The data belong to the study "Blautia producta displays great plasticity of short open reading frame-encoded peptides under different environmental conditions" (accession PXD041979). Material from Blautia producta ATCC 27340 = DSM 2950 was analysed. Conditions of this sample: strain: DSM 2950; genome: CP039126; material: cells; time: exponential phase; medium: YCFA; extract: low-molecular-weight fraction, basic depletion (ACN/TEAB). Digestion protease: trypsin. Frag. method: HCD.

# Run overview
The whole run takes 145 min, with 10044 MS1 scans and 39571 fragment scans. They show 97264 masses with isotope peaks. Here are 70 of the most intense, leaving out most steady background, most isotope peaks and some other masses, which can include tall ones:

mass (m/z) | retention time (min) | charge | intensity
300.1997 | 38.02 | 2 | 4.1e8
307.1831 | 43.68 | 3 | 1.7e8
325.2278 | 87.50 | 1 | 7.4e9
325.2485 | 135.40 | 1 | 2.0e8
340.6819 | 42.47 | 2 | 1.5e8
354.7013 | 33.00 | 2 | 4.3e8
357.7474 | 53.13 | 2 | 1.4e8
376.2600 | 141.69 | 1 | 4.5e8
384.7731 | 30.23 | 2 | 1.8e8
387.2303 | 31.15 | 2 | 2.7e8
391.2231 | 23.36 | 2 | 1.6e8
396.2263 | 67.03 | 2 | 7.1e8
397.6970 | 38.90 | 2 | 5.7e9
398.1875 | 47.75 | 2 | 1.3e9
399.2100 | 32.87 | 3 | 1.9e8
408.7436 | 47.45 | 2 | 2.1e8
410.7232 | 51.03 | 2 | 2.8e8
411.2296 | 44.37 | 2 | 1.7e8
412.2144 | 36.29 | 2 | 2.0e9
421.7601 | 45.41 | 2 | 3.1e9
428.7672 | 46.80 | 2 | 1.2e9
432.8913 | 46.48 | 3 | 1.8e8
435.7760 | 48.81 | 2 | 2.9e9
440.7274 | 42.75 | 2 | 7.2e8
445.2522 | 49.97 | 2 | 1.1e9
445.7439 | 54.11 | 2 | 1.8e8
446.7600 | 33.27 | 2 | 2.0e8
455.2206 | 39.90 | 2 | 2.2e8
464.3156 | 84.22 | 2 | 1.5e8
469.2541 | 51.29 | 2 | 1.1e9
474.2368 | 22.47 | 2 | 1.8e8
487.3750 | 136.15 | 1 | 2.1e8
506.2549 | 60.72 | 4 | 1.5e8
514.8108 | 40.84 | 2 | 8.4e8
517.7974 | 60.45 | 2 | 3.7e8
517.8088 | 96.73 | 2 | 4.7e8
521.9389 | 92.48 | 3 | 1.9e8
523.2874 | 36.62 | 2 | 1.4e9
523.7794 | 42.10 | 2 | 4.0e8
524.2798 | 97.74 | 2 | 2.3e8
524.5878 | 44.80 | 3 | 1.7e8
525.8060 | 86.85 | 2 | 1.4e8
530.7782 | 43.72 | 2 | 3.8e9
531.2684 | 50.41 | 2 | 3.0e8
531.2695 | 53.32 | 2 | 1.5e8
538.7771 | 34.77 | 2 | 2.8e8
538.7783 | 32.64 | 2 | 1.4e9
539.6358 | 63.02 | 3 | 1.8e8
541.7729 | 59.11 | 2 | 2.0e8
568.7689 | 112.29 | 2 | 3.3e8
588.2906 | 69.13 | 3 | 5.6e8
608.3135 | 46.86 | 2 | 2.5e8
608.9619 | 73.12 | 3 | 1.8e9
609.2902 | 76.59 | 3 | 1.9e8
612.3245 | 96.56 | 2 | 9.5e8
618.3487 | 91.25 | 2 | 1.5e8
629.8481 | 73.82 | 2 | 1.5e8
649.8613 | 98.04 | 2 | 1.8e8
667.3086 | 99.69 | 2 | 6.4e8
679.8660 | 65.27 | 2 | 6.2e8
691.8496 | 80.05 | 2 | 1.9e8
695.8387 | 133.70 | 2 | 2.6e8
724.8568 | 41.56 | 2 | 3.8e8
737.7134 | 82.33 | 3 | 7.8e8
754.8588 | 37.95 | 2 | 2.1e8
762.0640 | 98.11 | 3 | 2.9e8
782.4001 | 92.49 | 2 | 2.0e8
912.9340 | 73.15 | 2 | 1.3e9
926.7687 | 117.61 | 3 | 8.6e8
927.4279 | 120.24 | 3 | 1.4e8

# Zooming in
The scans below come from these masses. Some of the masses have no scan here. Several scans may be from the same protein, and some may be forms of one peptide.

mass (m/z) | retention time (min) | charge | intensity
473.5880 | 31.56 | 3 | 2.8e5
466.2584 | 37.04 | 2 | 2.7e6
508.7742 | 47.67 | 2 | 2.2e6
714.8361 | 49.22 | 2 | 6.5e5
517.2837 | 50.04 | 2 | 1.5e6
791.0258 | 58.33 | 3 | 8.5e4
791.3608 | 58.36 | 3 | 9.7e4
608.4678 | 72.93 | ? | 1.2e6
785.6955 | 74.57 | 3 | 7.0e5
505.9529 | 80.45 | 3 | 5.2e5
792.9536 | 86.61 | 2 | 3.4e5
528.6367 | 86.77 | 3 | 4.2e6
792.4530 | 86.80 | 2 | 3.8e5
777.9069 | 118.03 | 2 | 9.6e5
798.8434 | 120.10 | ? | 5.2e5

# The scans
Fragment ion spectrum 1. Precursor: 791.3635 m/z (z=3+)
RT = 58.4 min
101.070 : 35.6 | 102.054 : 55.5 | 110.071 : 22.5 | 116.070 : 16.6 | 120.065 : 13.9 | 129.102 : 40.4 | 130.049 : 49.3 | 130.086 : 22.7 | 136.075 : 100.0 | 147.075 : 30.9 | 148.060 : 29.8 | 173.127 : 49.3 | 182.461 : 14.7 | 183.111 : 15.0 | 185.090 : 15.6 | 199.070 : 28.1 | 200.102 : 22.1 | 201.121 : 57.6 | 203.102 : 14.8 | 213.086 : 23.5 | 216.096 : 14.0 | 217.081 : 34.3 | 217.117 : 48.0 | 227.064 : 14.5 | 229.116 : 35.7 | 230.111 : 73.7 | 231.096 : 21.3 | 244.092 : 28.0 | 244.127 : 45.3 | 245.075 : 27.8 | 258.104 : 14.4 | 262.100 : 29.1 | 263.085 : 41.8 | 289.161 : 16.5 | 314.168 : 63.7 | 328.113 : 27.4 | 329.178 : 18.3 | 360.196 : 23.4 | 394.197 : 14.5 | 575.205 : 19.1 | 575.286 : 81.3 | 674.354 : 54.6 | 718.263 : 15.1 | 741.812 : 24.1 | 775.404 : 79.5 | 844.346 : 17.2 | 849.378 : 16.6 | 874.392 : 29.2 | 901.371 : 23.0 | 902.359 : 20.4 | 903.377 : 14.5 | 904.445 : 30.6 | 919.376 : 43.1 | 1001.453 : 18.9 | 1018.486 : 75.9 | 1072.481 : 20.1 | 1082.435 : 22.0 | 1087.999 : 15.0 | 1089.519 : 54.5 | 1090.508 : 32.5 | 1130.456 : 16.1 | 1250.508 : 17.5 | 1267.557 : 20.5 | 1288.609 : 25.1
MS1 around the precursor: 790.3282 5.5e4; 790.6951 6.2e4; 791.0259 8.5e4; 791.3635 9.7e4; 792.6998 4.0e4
Fragment annotation:
101.070 → Q immonium
102.054 → a1
136.075 → Y immonium
173.127 → int(TV-CO)
183.111 → int(TV-H2O)
199.070 → b2-H2O
200.102 → int(QA)
201.121 → int(TV)
203.102 → int(ET-CO)
213.086 → int(ET-H2O)
216.096 → int(NT)
217.081 → b2
229.116 → int(EV)
231.096 → int(ET)
244.092 → int(NE)
289.161 → y2
328.113 → b3-H2O
360.196 → y3
575.286 → y5
674.354 → y6
775.404 → y7
901.371 → b8-H2O
902.359 → b8-NH3
904.445 → y8
919.376 → b8
1001.453 → y9-NH3
1018.486 → y9
1072.481 → y10-NH3
1082.435 → b9
1089.519 → y10
1288.609 → y12
Peptide matches:
1. ESEVM[+15.9949]QQAYAQANETVNTANR picked at isotope +2: 0.99
From: ATPase (GXM18_01960, A0ABX6J2R2)

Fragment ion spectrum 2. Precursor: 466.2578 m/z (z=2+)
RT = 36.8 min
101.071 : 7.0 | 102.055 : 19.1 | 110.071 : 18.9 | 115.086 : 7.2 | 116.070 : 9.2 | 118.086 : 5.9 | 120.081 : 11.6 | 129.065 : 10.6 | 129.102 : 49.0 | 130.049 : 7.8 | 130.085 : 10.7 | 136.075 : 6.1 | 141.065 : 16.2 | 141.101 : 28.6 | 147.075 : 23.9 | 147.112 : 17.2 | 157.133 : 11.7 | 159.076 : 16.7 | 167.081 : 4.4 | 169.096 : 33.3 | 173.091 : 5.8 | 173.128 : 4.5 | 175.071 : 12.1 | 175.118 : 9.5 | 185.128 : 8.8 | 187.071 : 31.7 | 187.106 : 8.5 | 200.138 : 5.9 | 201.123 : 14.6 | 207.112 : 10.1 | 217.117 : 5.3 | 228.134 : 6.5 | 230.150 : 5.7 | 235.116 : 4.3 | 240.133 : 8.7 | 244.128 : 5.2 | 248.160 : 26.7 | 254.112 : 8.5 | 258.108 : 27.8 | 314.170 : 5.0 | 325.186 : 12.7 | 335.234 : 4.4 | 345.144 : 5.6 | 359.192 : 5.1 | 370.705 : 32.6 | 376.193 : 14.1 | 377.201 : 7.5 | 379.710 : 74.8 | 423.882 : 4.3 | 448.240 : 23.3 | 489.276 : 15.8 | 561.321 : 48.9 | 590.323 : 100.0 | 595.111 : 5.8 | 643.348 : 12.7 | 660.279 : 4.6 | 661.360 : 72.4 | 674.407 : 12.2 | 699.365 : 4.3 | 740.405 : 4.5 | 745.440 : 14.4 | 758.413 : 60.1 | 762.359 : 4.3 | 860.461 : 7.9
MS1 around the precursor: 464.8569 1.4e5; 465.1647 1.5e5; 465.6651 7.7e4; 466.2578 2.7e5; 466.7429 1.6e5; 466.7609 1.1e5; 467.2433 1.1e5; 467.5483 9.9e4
Fragment annotation:
102.055 → E immonium
129.102 → y1-H2O
130.085 → y1-NH3
147.112 → y1
159.076 → a2
187.071 → b2
230.150 → y2-H2O
248.160 → y2
258.108 → b3
314.170 → int(IAE)
359.192 → y3-H2O
377.201 → y3
448.240 → y4
561.321 → y5
674.407 → y6
745.440 → y7
860.461 → y8
Peptide matches:
1. ADAIIAETK: 0.99
From: ATPase (GXM18_01960, A0ABX6J2R2)

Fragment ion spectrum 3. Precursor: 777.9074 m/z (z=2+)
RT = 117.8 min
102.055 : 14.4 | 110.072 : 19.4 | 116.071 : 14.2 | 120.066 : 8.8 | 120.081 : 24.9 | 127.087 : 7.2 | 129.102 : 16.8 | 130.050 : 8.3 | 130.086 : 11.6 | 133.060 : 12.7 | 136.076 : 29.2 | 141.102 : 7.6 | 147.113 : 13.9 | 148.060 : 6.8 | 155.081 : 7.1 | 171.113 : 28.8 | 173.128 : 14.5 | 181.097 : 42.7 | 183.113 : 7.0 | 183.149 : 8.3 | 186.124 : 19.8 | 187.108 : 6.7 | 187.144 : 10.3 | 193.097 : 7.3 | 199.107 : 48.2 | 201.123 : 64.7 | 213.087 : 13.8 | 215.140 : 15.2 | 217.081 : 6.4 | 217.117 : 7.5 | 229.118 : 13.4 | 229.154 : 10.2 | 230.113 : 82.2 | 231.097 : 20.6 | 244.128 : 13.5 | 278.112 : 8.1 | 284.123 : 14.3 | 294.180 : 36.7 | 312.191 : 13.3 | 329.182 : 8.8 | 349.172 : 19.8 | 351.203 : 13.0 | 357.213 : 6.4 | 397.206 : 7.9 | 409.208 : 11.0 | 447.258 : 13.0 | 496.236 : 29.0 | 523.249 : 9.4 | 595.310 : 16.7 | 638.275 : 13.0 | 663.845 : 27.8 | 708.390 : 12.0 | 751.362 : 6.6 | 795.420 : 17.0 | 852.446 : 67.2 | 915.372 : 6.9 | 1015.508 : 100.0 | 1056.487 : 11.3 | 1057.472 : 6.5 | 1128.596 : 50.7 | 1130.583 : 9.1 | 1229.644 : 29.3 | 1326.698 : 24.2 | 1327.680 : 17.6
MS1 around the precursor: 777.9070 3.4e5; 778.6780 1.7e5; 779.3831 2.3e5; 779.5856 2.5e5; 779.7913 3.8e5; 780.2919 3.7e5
Fragment annotation:
120.081 → F immonium
129.102 → y1-H2O
130.086 → y1-NH3
136.076 → Y immonium
147.113 → y1
171.113 → int(PT-CO)
181.097 → int(PT-H2O)
187.144 → int(TL-CO)
199.107 → int(PT)
201.123 → a2
215.140 → int(TL)
229.118 → b2
244.128 → y2-H2O
294.180 → int(IPT-H2O)
312.191 → int(IPT)
349.172 → y3
357.213 → int(GSLV)
409.208 → b4-H2O
447.258 → int(SLVF)
496.236 → y4
595.310 → y5
663.845 → y12++
708.390 → y6
795.420 → y7
852.446 → y8
1015.508 → y9
1128.596 → y10
1229.644 → y11
1326.698 → y12
Peptide matches:
1. DIPTLYGSLVFSDK: 0.99
From: Glutamine synthetase type III (GXM18_14430, A0ABX6JCW2)

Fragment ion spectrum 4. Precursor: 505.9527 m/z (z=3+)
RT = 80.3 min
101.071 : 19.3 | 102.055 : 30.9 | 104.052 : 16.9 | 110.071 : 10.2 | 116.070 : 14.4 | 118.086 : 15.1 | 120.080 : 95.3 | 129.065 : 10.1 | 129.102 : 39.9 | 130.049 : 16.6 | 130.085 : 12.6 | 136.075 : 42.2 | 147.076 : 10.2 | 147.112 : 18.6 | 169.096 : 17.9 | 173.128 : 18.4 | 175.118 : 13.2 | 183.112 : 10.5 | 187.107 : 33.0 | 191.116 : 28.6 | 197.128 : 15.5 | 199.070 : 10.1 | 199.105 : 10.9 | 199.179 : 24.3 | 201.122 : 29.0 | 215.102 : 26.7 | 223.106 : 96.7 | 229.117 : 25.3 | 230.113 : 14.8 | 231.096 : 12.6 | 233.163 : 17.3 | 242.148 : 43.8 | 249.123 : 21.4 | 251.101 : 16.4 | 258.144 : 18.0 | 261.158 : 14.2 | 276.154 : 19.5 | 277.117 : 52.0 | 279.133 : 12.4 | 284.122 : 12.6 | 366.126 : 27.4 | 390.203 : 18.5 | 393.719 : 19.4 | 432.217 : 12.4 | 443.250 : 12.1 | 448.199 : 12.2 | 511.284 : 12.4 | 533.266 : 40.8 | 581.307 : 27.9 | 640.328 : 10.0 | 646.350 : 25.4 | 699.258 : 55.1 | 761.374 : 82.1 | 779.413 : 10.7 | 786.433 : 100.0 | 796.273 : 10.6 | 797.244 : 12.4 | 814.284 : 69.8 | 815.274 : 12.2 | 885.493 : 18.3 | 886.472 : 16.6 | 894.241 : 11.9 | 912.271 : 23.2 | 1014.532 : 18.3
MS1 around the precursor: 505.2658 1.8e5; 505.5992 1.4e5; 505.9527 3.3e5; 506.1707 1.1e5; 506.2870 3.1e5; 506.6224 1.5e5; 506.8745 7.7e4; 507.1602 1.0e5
Fragment annotation:
101.071 → a2
102.055 → E immonium
120.080 → F immonium
129.065 → b2
129.102 → y1-H2O
130.085 → y1-NH3
147.112 → y1
242.148 → b3
258.144 → y2-H2O
276.154 → y2
393.719 → y7++
443.250 → y8++
448.199 → y4
511.284 → int(PLKGD)
581.307 → y10++
640.328 → int(PLKGDE)
786.433 → y7
885.493 → y8
1014.532 → y9
Peptide matches:
1. GALIFEVPLKGDEK: 0.99
From: SpoVG family protein (GXM18_17655, A0ABX6JAM2)

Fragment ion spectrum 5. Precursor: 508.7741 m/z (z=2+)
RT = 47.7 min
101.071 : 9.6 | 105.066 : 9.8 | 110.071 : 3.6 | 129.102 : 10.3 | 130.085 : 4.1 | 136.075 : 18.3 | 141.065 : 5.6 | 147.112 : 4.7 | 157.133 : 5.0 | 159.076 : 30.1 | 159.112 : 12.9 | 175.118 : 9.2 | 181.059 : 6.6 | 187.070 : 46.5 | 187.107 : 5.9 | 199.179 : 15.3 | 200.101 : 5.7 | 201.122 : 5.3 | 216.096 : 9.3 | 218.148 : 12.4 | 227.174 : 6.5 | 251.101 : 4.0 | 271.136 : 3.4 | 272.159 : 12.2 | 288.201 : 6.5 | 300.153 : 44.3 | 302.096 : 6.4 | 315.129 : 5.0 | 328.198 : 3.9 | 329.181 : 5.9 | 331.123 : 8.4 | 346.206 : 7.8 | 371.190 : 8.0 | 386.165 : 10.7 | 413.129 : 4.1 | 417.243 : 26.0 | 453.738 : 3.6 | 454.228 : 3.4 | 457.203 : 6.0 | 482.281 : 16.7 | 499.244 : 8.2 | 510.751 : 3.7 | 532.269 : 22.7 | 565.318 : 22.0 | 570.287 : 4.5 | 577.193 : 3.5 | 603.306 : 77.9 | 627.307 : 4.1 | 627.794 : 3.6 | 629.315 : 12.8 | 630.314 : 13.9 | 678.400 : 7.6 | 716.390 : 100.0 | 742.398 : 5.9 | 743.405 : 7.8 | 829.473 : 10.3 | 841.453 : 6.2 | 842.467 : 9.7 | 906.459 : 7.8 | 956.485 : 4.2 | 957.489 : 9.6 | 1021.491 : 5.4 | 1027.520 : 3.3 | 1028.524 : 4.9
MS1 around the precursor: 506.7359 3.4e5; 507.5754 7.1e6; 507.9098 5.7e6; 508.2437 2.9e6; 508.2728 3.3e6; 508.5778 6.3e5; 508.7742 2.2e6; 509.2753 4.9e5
Fragment annotation:
101.071 → Q immonium
129.102 → y1-H2O
130.085 → y1-NH3
147.112 → y1
159.076 → a2
187.070 → b2
199.179 → int(IL-CO)
200.101 → int(AQ)
201.122 → y2-NH3
218.148 → y2
227.174 → int(IL)
271.136 → int(AQA)
272.159 → a3
300.153 → b3
315.129 → int(DAQ)
328.198 → y3-H2O
329.181 → y3-NH3
346.206 → y3
371.190 → int(LADA)
386.165 → int(ADAQ)
417.243 → y4
532.269 → y5
603.306 → y6
716.390 → y7
829.473 → y8
Peptide matches:
1. DAILADAQAK picked at isotope +1: 0.99
From: ATPase (GXM18_01960, A0ABX6J2R2)

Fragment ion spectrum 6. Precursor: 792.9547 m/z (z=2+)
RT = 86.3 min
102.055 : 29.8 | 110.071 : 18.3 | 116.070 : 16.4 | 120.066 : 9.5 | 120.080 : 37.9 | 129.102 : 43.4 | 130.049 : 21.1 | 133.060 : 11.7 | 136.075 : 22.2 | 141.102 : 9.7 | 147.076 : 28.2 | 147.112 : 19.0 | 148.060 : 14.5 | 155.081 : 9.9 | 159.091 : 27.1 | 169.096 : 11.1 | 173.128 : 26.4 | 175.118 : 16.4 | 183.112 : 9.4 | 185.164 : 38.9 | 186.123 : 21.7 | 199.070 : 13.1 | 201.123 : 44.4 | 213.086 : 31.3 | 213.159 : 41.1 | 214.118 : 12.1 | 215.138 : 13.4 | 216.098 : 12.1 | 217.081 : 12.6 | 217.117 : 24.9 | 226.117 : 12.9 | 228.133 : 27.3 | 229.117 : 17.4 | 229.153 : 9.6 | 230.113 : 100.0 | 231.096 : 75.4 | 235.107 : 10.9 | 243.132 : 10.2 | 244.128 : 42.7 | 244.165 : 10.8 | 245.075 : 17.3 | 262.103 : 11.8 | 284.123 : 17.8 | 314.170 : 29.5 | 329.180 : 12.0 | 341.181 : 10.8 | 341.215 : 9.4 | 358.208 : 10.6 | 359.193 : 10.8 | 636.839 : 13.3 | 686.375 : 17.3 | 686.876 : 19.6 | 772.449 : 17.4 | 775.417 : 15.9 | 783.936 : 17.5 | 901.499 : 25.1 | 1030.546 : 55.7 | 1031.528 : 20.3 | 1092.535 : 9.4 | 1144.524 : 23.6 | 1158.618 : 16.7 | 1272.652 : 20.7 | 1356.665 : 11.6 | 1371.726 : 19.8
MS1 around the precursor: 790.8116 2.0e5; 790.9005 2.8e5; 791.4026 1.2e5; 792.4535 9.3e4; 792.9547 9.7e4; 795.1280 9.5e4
Fragment annotation:
102.055 → E immonium
175.118 → y1
185.164 → a2
213.159 → b2
636.839 → y10++
686.375 → y11++
686.876 → y11++ iso1
772.449 → y6
783.936 → precursor-NH3++
901.499 → y7
1030.546 → y8
1158.618 → y9
1272.652 → y10
1371.726 → y11
Peptide matches:
1. IVVNKEELEELLR picked at isotope +1: 0.99
From: ATPase (GXM18_01960, A0ABX6J2R2)

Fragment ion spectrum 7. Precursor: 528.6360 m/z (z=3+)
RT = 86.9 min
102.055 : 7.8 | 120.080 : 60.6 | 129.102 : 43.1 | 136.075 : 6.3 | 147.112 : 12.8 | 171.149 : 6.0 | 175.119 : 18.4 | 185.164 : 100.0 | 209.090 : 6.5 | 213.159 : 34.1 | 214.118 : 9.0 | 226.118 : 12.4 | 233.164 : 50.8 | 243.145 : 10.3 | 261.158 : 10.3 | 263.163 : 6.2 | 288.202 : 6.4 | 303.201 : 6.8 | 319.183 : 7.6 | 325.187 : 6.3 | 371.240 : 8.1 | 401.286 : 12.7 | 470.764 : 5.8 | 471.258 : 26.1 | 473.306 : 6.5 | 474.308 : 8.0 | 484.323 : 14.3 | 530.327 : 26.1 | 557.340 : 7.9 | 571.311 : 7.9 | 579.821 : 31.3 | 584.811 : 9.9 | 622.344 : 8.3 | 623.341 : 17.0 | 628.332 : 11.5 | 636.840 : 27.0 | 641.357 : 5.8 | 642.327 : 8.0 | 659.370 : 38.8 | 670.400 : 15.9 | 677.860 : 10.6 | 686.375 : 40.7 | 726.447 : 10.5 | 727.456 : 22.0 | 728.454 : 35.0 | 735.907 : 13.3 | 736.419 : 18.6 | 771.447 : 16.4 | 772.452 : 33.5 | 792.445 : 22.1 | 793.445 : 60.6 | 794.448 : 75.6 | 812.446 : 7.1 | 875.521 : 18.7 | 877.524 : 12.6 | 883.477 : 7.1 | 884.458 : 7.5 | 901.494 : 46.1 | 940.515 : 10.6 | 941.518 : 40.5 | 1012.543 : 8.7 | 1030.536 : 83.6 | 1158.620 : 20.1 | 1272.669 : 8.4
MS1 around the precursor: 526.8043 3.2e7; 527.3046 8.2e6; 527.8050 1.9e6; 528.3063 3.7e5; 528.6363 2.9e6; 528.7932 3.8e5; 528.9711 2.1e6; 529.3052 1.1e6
Fragment annotation:
102.055 → E immonium
175.119 → y1
185.164 → a2
213.159 → b2
214.118 → int(VN)
243.145 → int(NK)
288.202 → y2
401.286 → y3
471.258 → int(VNKE)
530.327 → y4
571.311 → y9-NH3++
579.821 → y9++
628.332 → y10-NH3++
636.840 → y10++
641.357 → y5-H2O
659.370 → y5
677.860 → y11-NH3++
686.375 → y11++
735.907 → y12++
772.452 → y6
792.445 → precursor++
812.446 → b7
883.477 → y7-H2O
901.494 → y7
1030.536 → y8
1272.669 → y10
Peptide matches:
1. IVVNKEELEELLR: 0.99
From: ATPase (GXM18_01960, A0ABX6J2R2)

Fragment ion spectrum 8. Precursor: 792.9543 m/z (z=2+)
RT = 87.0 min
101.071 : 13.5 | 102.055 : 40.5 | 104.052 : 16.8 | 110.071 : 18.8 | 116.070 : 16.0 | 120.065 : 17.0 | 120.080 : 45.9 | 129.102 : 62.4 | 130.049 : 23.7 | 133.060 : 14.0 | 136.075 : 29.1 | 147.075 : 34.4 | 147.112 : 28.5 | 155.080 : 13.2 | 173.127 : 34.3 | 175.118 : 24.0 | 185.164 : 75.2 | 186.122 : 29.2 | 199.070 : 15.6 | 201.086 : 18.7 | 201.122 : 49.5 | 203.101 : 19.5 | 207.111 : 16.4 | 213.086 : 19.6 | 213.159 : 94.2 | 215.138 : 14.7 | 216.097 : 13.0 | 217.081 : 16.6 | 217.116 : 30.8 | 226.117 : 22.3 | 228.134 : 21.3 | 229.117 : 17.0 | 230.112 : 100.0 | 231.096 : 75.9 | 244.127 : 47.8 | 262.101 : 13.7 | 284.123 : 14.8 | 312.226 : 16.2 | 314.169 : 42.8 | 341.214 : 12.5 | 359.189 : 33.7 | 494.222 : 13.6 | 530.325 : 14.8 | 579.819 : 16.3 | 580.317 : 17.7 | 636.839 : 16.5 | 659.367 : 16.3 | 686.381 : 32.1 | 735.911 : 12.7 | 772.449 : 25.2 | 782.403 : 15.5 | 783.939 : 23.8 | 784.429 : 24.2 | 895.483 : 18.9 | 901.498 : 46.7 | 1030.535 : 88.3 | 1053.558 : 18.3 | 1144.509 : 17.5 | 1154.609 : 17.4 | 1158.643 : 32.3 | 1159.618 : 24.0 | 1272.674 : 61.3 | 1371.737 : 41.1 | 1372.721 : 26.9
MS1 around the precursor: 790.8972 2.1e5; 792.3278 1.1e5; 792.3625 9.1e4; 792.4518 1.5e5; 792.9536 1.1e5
Fragment annotation:
102.055 → E immonium
175.118 → y1
185.164 → a2
213.159 → b2
312.226 → b3
530.325 → y4
579.819 → y9++
580.317 → y9++ iso1
636.839 → y10++
659.367 → y5
686.381 → y11++
735.911 → y12++
772.449 → y6
783.939 → precursor-NH3++
901.498 → y7
1030.535 → y8
1158.643 → y9
1272.674 → y10
1371.737 → y11
Peptide matches:
1. IVVNKEELEELLR picked at isotope +1: 0.99
From: ATPase (GXM18_01960, A0ABX6J2R2)

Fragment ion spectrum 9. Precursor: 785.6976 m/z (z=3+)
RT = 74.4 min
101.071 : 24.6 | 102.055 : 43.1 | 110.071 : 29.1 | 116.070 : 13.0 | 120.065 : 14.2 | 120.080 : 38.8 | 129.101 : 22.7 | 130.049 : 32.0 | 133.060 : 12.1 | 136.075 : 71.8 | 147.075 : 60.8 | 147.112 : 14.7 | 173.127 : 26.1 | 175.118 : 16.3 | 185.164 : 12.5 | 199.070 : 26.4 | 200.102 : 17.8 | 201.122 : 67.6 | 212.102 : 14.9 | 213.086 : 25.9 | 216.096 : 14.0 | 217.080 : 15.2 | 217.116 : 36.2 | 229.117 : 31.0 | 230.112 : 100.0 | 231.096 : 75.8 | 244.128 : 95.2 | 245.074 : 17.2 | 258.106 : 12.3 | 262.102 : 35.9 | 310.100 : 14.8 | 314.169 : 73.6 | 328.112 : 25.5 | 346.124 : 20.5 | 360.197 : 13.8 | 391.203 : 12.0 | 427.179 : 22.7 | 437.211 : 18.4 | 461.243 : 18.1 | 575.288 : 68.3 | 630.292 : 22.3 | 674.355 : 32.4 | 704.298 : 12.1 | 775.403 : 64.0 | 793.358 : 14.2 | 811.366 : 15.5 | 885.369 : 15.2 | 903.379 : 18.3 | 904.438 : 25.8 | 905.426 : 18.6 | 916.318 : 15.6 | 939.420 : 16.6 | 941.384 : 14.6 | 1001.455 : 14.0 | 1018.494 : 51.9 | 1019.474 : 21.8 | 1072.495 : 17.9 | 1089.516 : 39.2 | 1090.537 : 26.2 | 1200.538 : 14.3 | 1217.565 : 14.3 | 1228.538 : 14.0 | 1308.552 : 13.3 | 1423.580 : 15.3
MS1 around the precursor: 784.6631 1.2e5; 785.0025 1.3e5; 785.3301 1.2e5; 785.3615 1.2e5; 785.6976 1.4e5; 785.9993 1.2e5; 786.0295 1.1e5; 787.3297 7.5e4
Fragment annotation:
101.071 → Q immonium
102.055 → a1
136.075 → Y immonium
175.118 → y1
199.070 → b2-H2O
217.080 → b2
328.112 → b3-H2O
346.124 → b3
360.197 → y3
427.179 → b4-H2O
461.243 → y4
575.288 → y5
674.355 → y6
704.298 → b6
775.403 → y7
885.369 → b8-H2O
903.379 → b8
904.438 → y8
1001.455 → y9-NH3
1018.494 → y9
1072.495 → y10-NH3
1089.516 → y10
1200.538 → y11-NH3
1217.565 → y11
Peptide matches:
1. ESEVMQQAYAQANETVNTANR picked at isotope +1: 0.99
From: ATPase (GXM18_01960, A0ABX6J2R2)

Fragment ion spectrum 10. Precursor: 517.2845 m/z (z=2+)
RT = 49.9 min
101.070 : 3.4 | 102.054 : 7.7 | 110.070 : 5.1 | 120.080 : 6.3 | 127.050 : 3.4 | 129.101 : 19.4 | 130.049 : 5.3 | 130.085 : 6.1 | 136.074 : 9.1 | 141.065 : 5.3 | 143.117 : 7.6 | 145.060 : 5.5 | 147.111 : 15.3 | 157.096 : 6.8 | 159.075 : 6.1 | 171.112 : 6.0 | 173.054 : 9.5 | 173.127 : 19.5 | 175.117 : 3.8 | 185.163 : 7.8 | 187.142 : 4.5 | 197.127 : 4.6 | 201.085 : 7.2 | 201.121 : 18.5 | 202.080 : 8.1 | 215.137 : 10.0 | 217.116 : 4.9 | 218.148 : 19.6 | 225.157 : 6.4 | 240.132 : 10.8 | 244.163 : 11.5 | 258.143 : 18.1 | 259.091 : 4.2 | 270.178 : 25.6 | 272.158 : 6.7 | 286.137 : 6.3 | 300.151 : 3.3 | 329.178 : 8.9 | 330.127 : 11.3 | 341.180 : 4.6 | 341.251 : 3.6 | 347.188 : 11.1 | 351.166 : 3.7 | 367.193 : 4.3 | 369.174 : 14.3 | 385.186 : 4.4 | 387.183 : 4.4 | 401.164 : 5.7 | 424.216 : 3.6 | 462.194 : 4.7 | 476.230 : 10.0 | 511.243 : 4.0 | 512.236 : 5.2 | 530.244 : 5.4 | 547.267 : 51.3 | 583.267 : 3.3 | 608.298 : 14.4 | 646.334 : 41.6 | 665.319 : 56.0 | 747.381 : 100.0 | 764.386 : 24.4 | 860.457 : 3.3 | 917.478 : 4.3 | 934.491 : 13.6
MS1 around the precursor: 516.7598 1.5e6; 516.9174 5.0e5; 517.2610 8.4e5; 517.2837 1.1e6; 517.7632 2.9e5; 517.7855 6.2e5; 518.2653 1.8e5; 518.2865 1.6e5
Fragment annotation:
127.050 → int(SG-H2O)
129.101 → a2
130.085 → y1-NH3
136.074 → Y immonium
143.117 → int(GL-CO)
145.060 → int(SG)
147.111 → y1
157.096 → b2
171.112 → int(GL)
270.178 → b3
341.180 → int(VGPS)
367.193 → y3
424.216 → y4
462.194 → int(PSGYG)
511.243 → y5
608.298 → y6
665.319 → y7
764.386 → y8
934.491 → y10
Peptide matches:
1. VGLVGPSGYGK: 0.90
From: ATP-binding cassette domain-containing protein (GXM18_23340, A0ABX6JHC9)

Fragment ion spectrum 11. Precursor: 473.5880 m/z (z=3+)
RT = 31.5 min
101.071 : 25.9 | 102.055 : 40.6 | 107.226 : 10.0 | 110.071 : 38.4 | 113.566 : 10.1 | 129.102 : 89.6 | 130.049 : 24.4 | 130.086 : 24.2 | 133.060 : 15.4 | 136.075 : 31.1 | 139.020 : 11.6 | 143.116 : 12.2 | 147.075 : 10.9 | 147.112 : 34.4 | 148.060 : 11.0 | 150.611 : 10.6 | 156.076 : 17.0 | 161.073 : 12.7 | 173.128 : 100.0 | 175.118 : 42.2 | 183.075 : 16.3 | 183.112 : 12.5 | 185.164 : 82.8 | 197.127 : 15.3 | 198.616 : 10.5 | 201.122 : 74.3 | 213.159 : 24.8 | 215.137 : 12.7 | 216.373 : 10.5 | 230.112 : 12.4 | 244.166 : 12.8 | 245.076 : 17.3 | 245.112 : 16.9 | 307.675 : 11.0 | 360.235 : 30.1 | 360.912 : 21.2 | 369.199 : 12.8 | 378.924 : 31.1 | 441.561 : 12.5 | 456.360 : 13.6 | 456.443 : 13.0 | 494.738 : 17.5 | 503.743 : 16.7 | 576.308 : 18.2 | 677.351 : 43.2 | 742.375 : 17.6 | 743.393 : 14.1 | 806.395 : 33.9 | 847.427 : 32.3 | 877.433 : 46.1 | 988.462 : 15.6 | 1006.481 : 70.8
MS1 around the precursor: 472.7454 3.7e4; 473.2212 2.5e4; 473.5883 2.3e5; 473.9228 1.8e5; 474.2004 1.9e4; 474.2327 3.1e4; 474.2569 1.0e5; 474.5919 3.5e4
Fragment annotation:
102.055 → E immonium
175.118 → y1
185.164 → a2
213.159 → b2
360.235 → y3
494.738 → y9-H2O++
503.743 → y9++
576.308 → y5
677.351 → y6
806.395 → y7
877.433 → y8
988.462 → y9-H2O
1006.481 → y9
Peptide matches:
1. IVTVEAETTDGKR: 0.99
From: SpoVG family protein (GXM18_17655, A0ABX6JAM2)

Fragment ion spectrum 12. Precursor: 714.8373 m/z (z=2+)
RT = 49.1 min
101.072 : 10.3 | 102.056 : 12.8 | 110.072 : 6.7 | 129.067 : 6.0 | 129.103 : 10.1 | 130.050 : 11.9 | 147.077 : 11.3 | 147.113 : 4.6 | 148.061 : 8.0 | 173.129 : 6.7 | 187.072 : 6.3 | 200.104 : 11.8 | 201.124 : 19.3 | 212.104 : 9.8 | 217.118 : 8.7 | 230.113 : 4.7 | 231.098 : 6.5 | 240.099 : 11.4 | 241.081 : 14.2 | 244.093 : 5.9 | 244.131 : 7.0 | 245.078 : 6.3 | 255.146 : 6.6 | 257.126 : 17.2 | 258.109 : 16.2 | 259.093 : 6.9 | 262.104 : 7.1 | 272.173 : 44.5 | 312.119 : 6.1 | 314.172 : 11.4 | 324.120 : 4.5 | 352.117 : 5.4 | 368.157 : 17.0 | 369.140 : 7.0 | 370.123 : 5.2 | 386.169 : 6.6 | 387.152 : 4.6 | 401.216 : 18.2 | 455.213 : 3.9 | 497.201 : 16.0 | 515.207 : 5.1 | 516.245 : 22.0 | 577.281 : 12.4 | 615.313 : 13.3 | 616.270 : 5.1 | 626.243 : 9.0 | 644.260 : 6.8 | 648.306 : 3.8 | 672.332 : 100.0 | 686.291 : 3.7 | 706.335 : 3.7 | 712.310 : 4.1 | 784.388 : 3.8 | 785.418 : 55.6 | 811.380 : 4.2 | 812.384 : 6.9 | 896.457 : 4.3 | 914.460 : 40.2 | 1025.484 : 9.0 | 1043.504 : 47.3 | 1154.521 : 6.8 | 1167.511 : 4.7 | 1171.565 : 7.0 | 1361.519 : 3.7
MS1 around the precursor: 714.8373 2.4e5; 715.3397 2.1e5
Fragment annotation:
101.072 → Q immonium
102.056 → a1
129.067 → int(GA)
187.072 → b2
200.104 → int(AQ)
230.113 → a3
231.098 → int(EE-CO)
240.099 → b3-H2O
241.081 → int(EE-H2O)
245.078 → int(DE)
255.146 → y2-NH3
257.126 → int(GAQ)
258.109 → b3
259.093 → int(EE)
272.173 → y2
368.157 → b4-H2O
369.140 → b4-NH3
386.169 → b4
387.152 → int(QEE)
401.216 → y3
497.201 → b5-H2O
515.207 → b5
516.245 → y4
577.281 → y10-H2O++
615.313 → y5
626.243 → b6-H2O
644.260 → b6
672.332 → y6
785.418 → y7
896.457 → y8-H2O
914.460 → y8
1025.484 → y9-H2O
1043.504 → y9
1171.565 → y10
Peptide matches:
1. EGAQEEIGVDEPR: 0.99
From: Peptide chain release factor 3 (prfC, A0ABX6JHZ2)

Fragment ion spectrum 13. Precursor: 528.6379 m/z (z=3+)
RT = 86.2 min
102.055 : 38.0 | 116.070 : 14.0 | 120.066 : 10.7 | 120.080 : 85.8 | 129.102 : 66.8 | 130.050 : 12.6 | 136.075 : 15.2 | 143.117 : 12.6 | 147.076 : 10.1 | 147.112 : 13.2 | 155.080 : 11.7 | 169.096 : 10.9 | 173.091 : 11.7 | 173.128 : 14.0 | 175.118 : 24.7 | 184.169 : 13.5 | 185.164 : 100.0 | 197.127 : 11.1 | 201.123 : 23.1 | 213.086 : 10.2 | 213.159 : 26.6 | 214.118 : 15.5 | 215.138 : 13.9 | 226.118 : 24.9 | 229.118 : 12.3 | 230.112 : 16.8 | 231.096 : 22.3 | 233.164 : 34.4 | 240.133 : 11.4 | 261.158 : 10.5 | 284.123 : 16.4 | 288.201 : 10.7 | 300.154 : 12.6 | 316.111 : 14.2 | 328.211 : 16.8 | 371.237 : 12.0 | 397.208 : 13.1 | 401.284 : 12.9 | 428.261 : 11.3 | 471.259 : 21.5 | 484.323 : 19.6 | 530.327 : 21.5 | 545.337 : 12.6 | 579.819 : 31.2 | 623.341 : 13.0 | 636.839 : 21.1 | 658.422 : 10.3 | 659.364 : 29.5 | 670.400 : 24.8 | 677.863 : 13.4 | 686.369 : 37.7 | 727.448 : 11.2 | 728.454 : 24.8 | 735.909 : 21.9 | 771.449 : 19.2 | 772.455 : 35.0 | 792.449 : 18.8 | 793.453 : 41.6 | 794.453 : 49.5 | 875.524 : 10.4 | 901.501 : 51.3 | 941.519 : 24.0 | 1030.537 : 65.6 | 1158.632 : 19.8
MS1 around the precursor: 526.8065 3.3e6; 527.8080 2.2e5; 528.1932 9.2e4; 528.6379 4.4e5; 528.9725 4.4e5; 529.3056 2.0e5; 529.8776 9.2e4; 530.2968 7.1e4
Same precursor as scan 7. Recurring here: scan 7's y5, y6, y7, y8, y9++, y10++, y11++ and y12++.
Fragment annotation:
102.055 → E immonium
175.118 → y1
185.164 → a2
213.159 → b2
288.201 → y2
401.284 → y3
530.327 → y4
579.819 → y9++
636.839 → y10++
659.364 → y5
677.863 → y11-NH3++
686.369 → y11++
735.909 → y12++
772.455 → y6
792.449 → precursor++
901.501 → y7
1030.537 → y8
1158.632 → y9
Peptide matches:
1. IVVNKEELEELLR: 0.99
From: ATPase (GXM18_01960, A0ABX6J2R2)

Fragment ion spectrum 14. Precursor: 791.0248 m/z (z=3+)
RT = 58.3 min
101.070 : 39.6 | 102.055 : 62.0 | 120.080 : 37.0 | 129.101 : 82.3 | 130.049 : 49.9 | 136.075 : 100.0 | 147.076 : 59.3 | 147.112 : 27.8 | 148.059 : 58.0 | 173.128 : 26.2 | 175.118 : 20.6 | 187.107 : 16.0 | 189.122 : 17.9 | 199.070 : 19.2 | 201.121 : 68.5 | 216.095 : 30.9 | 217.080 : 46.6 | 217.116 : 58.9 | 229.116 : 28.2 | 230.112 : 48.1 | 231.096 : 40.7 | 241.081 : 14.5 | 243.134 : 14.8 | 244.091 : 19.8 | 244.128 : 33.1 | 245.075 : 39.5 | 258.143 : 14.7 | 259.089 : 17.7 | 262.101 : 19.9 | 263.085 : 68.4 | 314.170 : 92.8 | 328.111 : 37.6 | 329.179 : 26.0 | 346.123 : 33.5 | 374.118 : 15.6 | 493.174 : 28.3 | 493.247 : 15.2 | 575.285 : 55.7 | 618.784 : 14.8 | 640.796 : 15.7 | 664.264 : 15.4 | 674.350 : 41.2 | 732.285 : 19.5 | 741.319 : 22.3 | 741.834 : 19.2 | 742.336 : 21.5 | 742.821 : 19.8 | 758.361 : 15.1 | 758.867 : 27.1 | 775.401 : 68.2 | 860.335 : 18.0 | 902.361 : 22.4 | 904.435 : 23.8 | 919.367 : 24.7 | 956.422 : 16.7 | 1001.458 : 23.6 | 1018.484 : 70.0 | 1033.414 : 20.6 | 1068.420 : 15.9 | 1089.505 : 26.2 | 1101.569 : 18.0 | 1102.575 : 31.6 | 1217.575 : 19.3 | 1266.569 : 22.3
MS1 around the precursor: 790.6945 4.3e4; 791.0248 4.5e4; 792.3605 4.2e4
Fragment annotation:
101.070 → Q immonium
102.055 → a1
136.075 → Y immonium
175.118 → y1
199.070 → b2-H2O
217.080 → b2
328.111 → b3-H2O
346.123 → b3
575.285 → y5
674.350 → y6
775.401 → y7
902.361 → b8-NH3
904.435 → y8
919.367 → b8
1001.458 → y9-NH3
1018.484 → y9
1089.505 → y10
1217.575 → y11
Peptide matches:
1. ESEVM[+15.9949]QQAYAQANETVNTANR picked at isotope +1: 0.95
From: ATPase (GXM18_01960, A0ABX6J2R2)

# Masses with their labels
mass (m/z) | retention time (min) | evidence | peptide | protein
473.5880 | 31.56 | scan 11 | IVTVEAETTDGKR | SpoVG family protein (A0ABX6JAM2)
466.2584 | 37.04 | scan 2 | ADAIIAETK | ATPase (A0ABX6J2R2)
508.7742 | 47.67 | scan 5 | DAILADAQAK picked at isotope +1 | ATPase (A0ABX6J2R2)
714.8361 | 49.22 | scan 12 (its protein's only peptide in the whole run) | EGAQEEIGVDEPR | prfC (rests on one peptide)
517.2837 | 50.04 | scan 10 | VGLVGPSGYGK | ATP-binding cassette domain-containing protein (A0ABX6JHC9)
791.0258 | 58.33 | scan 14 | ESEVM[+15.9949]QQAYAQANETVNTANR picked at isotope +1 | ATPase (A0ABX6J2R2)
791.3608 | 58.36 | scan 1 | ESEVM[+15.9949]QQAYAQANETVNTANR picked at isotope +2 | ATPase (A0ABX6J2R2)
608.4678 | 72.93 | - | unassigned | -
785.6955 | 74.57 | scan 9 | ESEVMQQAYAQANETVNTANR picked at isotope +1 | ATPase (A0ABX6J2R2)
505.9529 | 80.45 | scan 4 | GALIFEVPLKGDEK | SpoVG family protein (A0ABX6JAM2)
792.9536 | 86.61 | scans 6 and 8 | IVVNKEELEELLR picked at isotope +1 | ATPase (A0ABX6J2R2)
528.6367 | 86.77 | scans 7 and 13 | IVVNKEELEELLR | ATPase (A0ABX6J2R2)
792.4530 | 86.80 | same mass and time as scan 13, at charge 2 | IVVNKEELEELLR | ATPase (A0ABX6J2R2)
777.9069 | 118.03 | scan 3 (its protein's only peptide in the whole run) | DIPTLYGSLVFSDK | Glutamine synthetase type III (A0ABX6JCW2) (rests on one peptide)
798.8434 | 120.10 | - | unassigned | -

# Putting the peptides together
- Scans 1, 2, 5, 6, 7, 8, 9, 13 and 14: 4 peptides of ATPase (GXM18_01960, A0ABX6J2R2). These scans cover residues 29-41, 62-80 and 89-109 of its 208 residues.
- Scans 4 and 11: 2 peptides of SpoVG family protein (GXM18_17655, A0ABX6JAM2). These scans cover residues 6-18 and 45-58 of its 94 residues.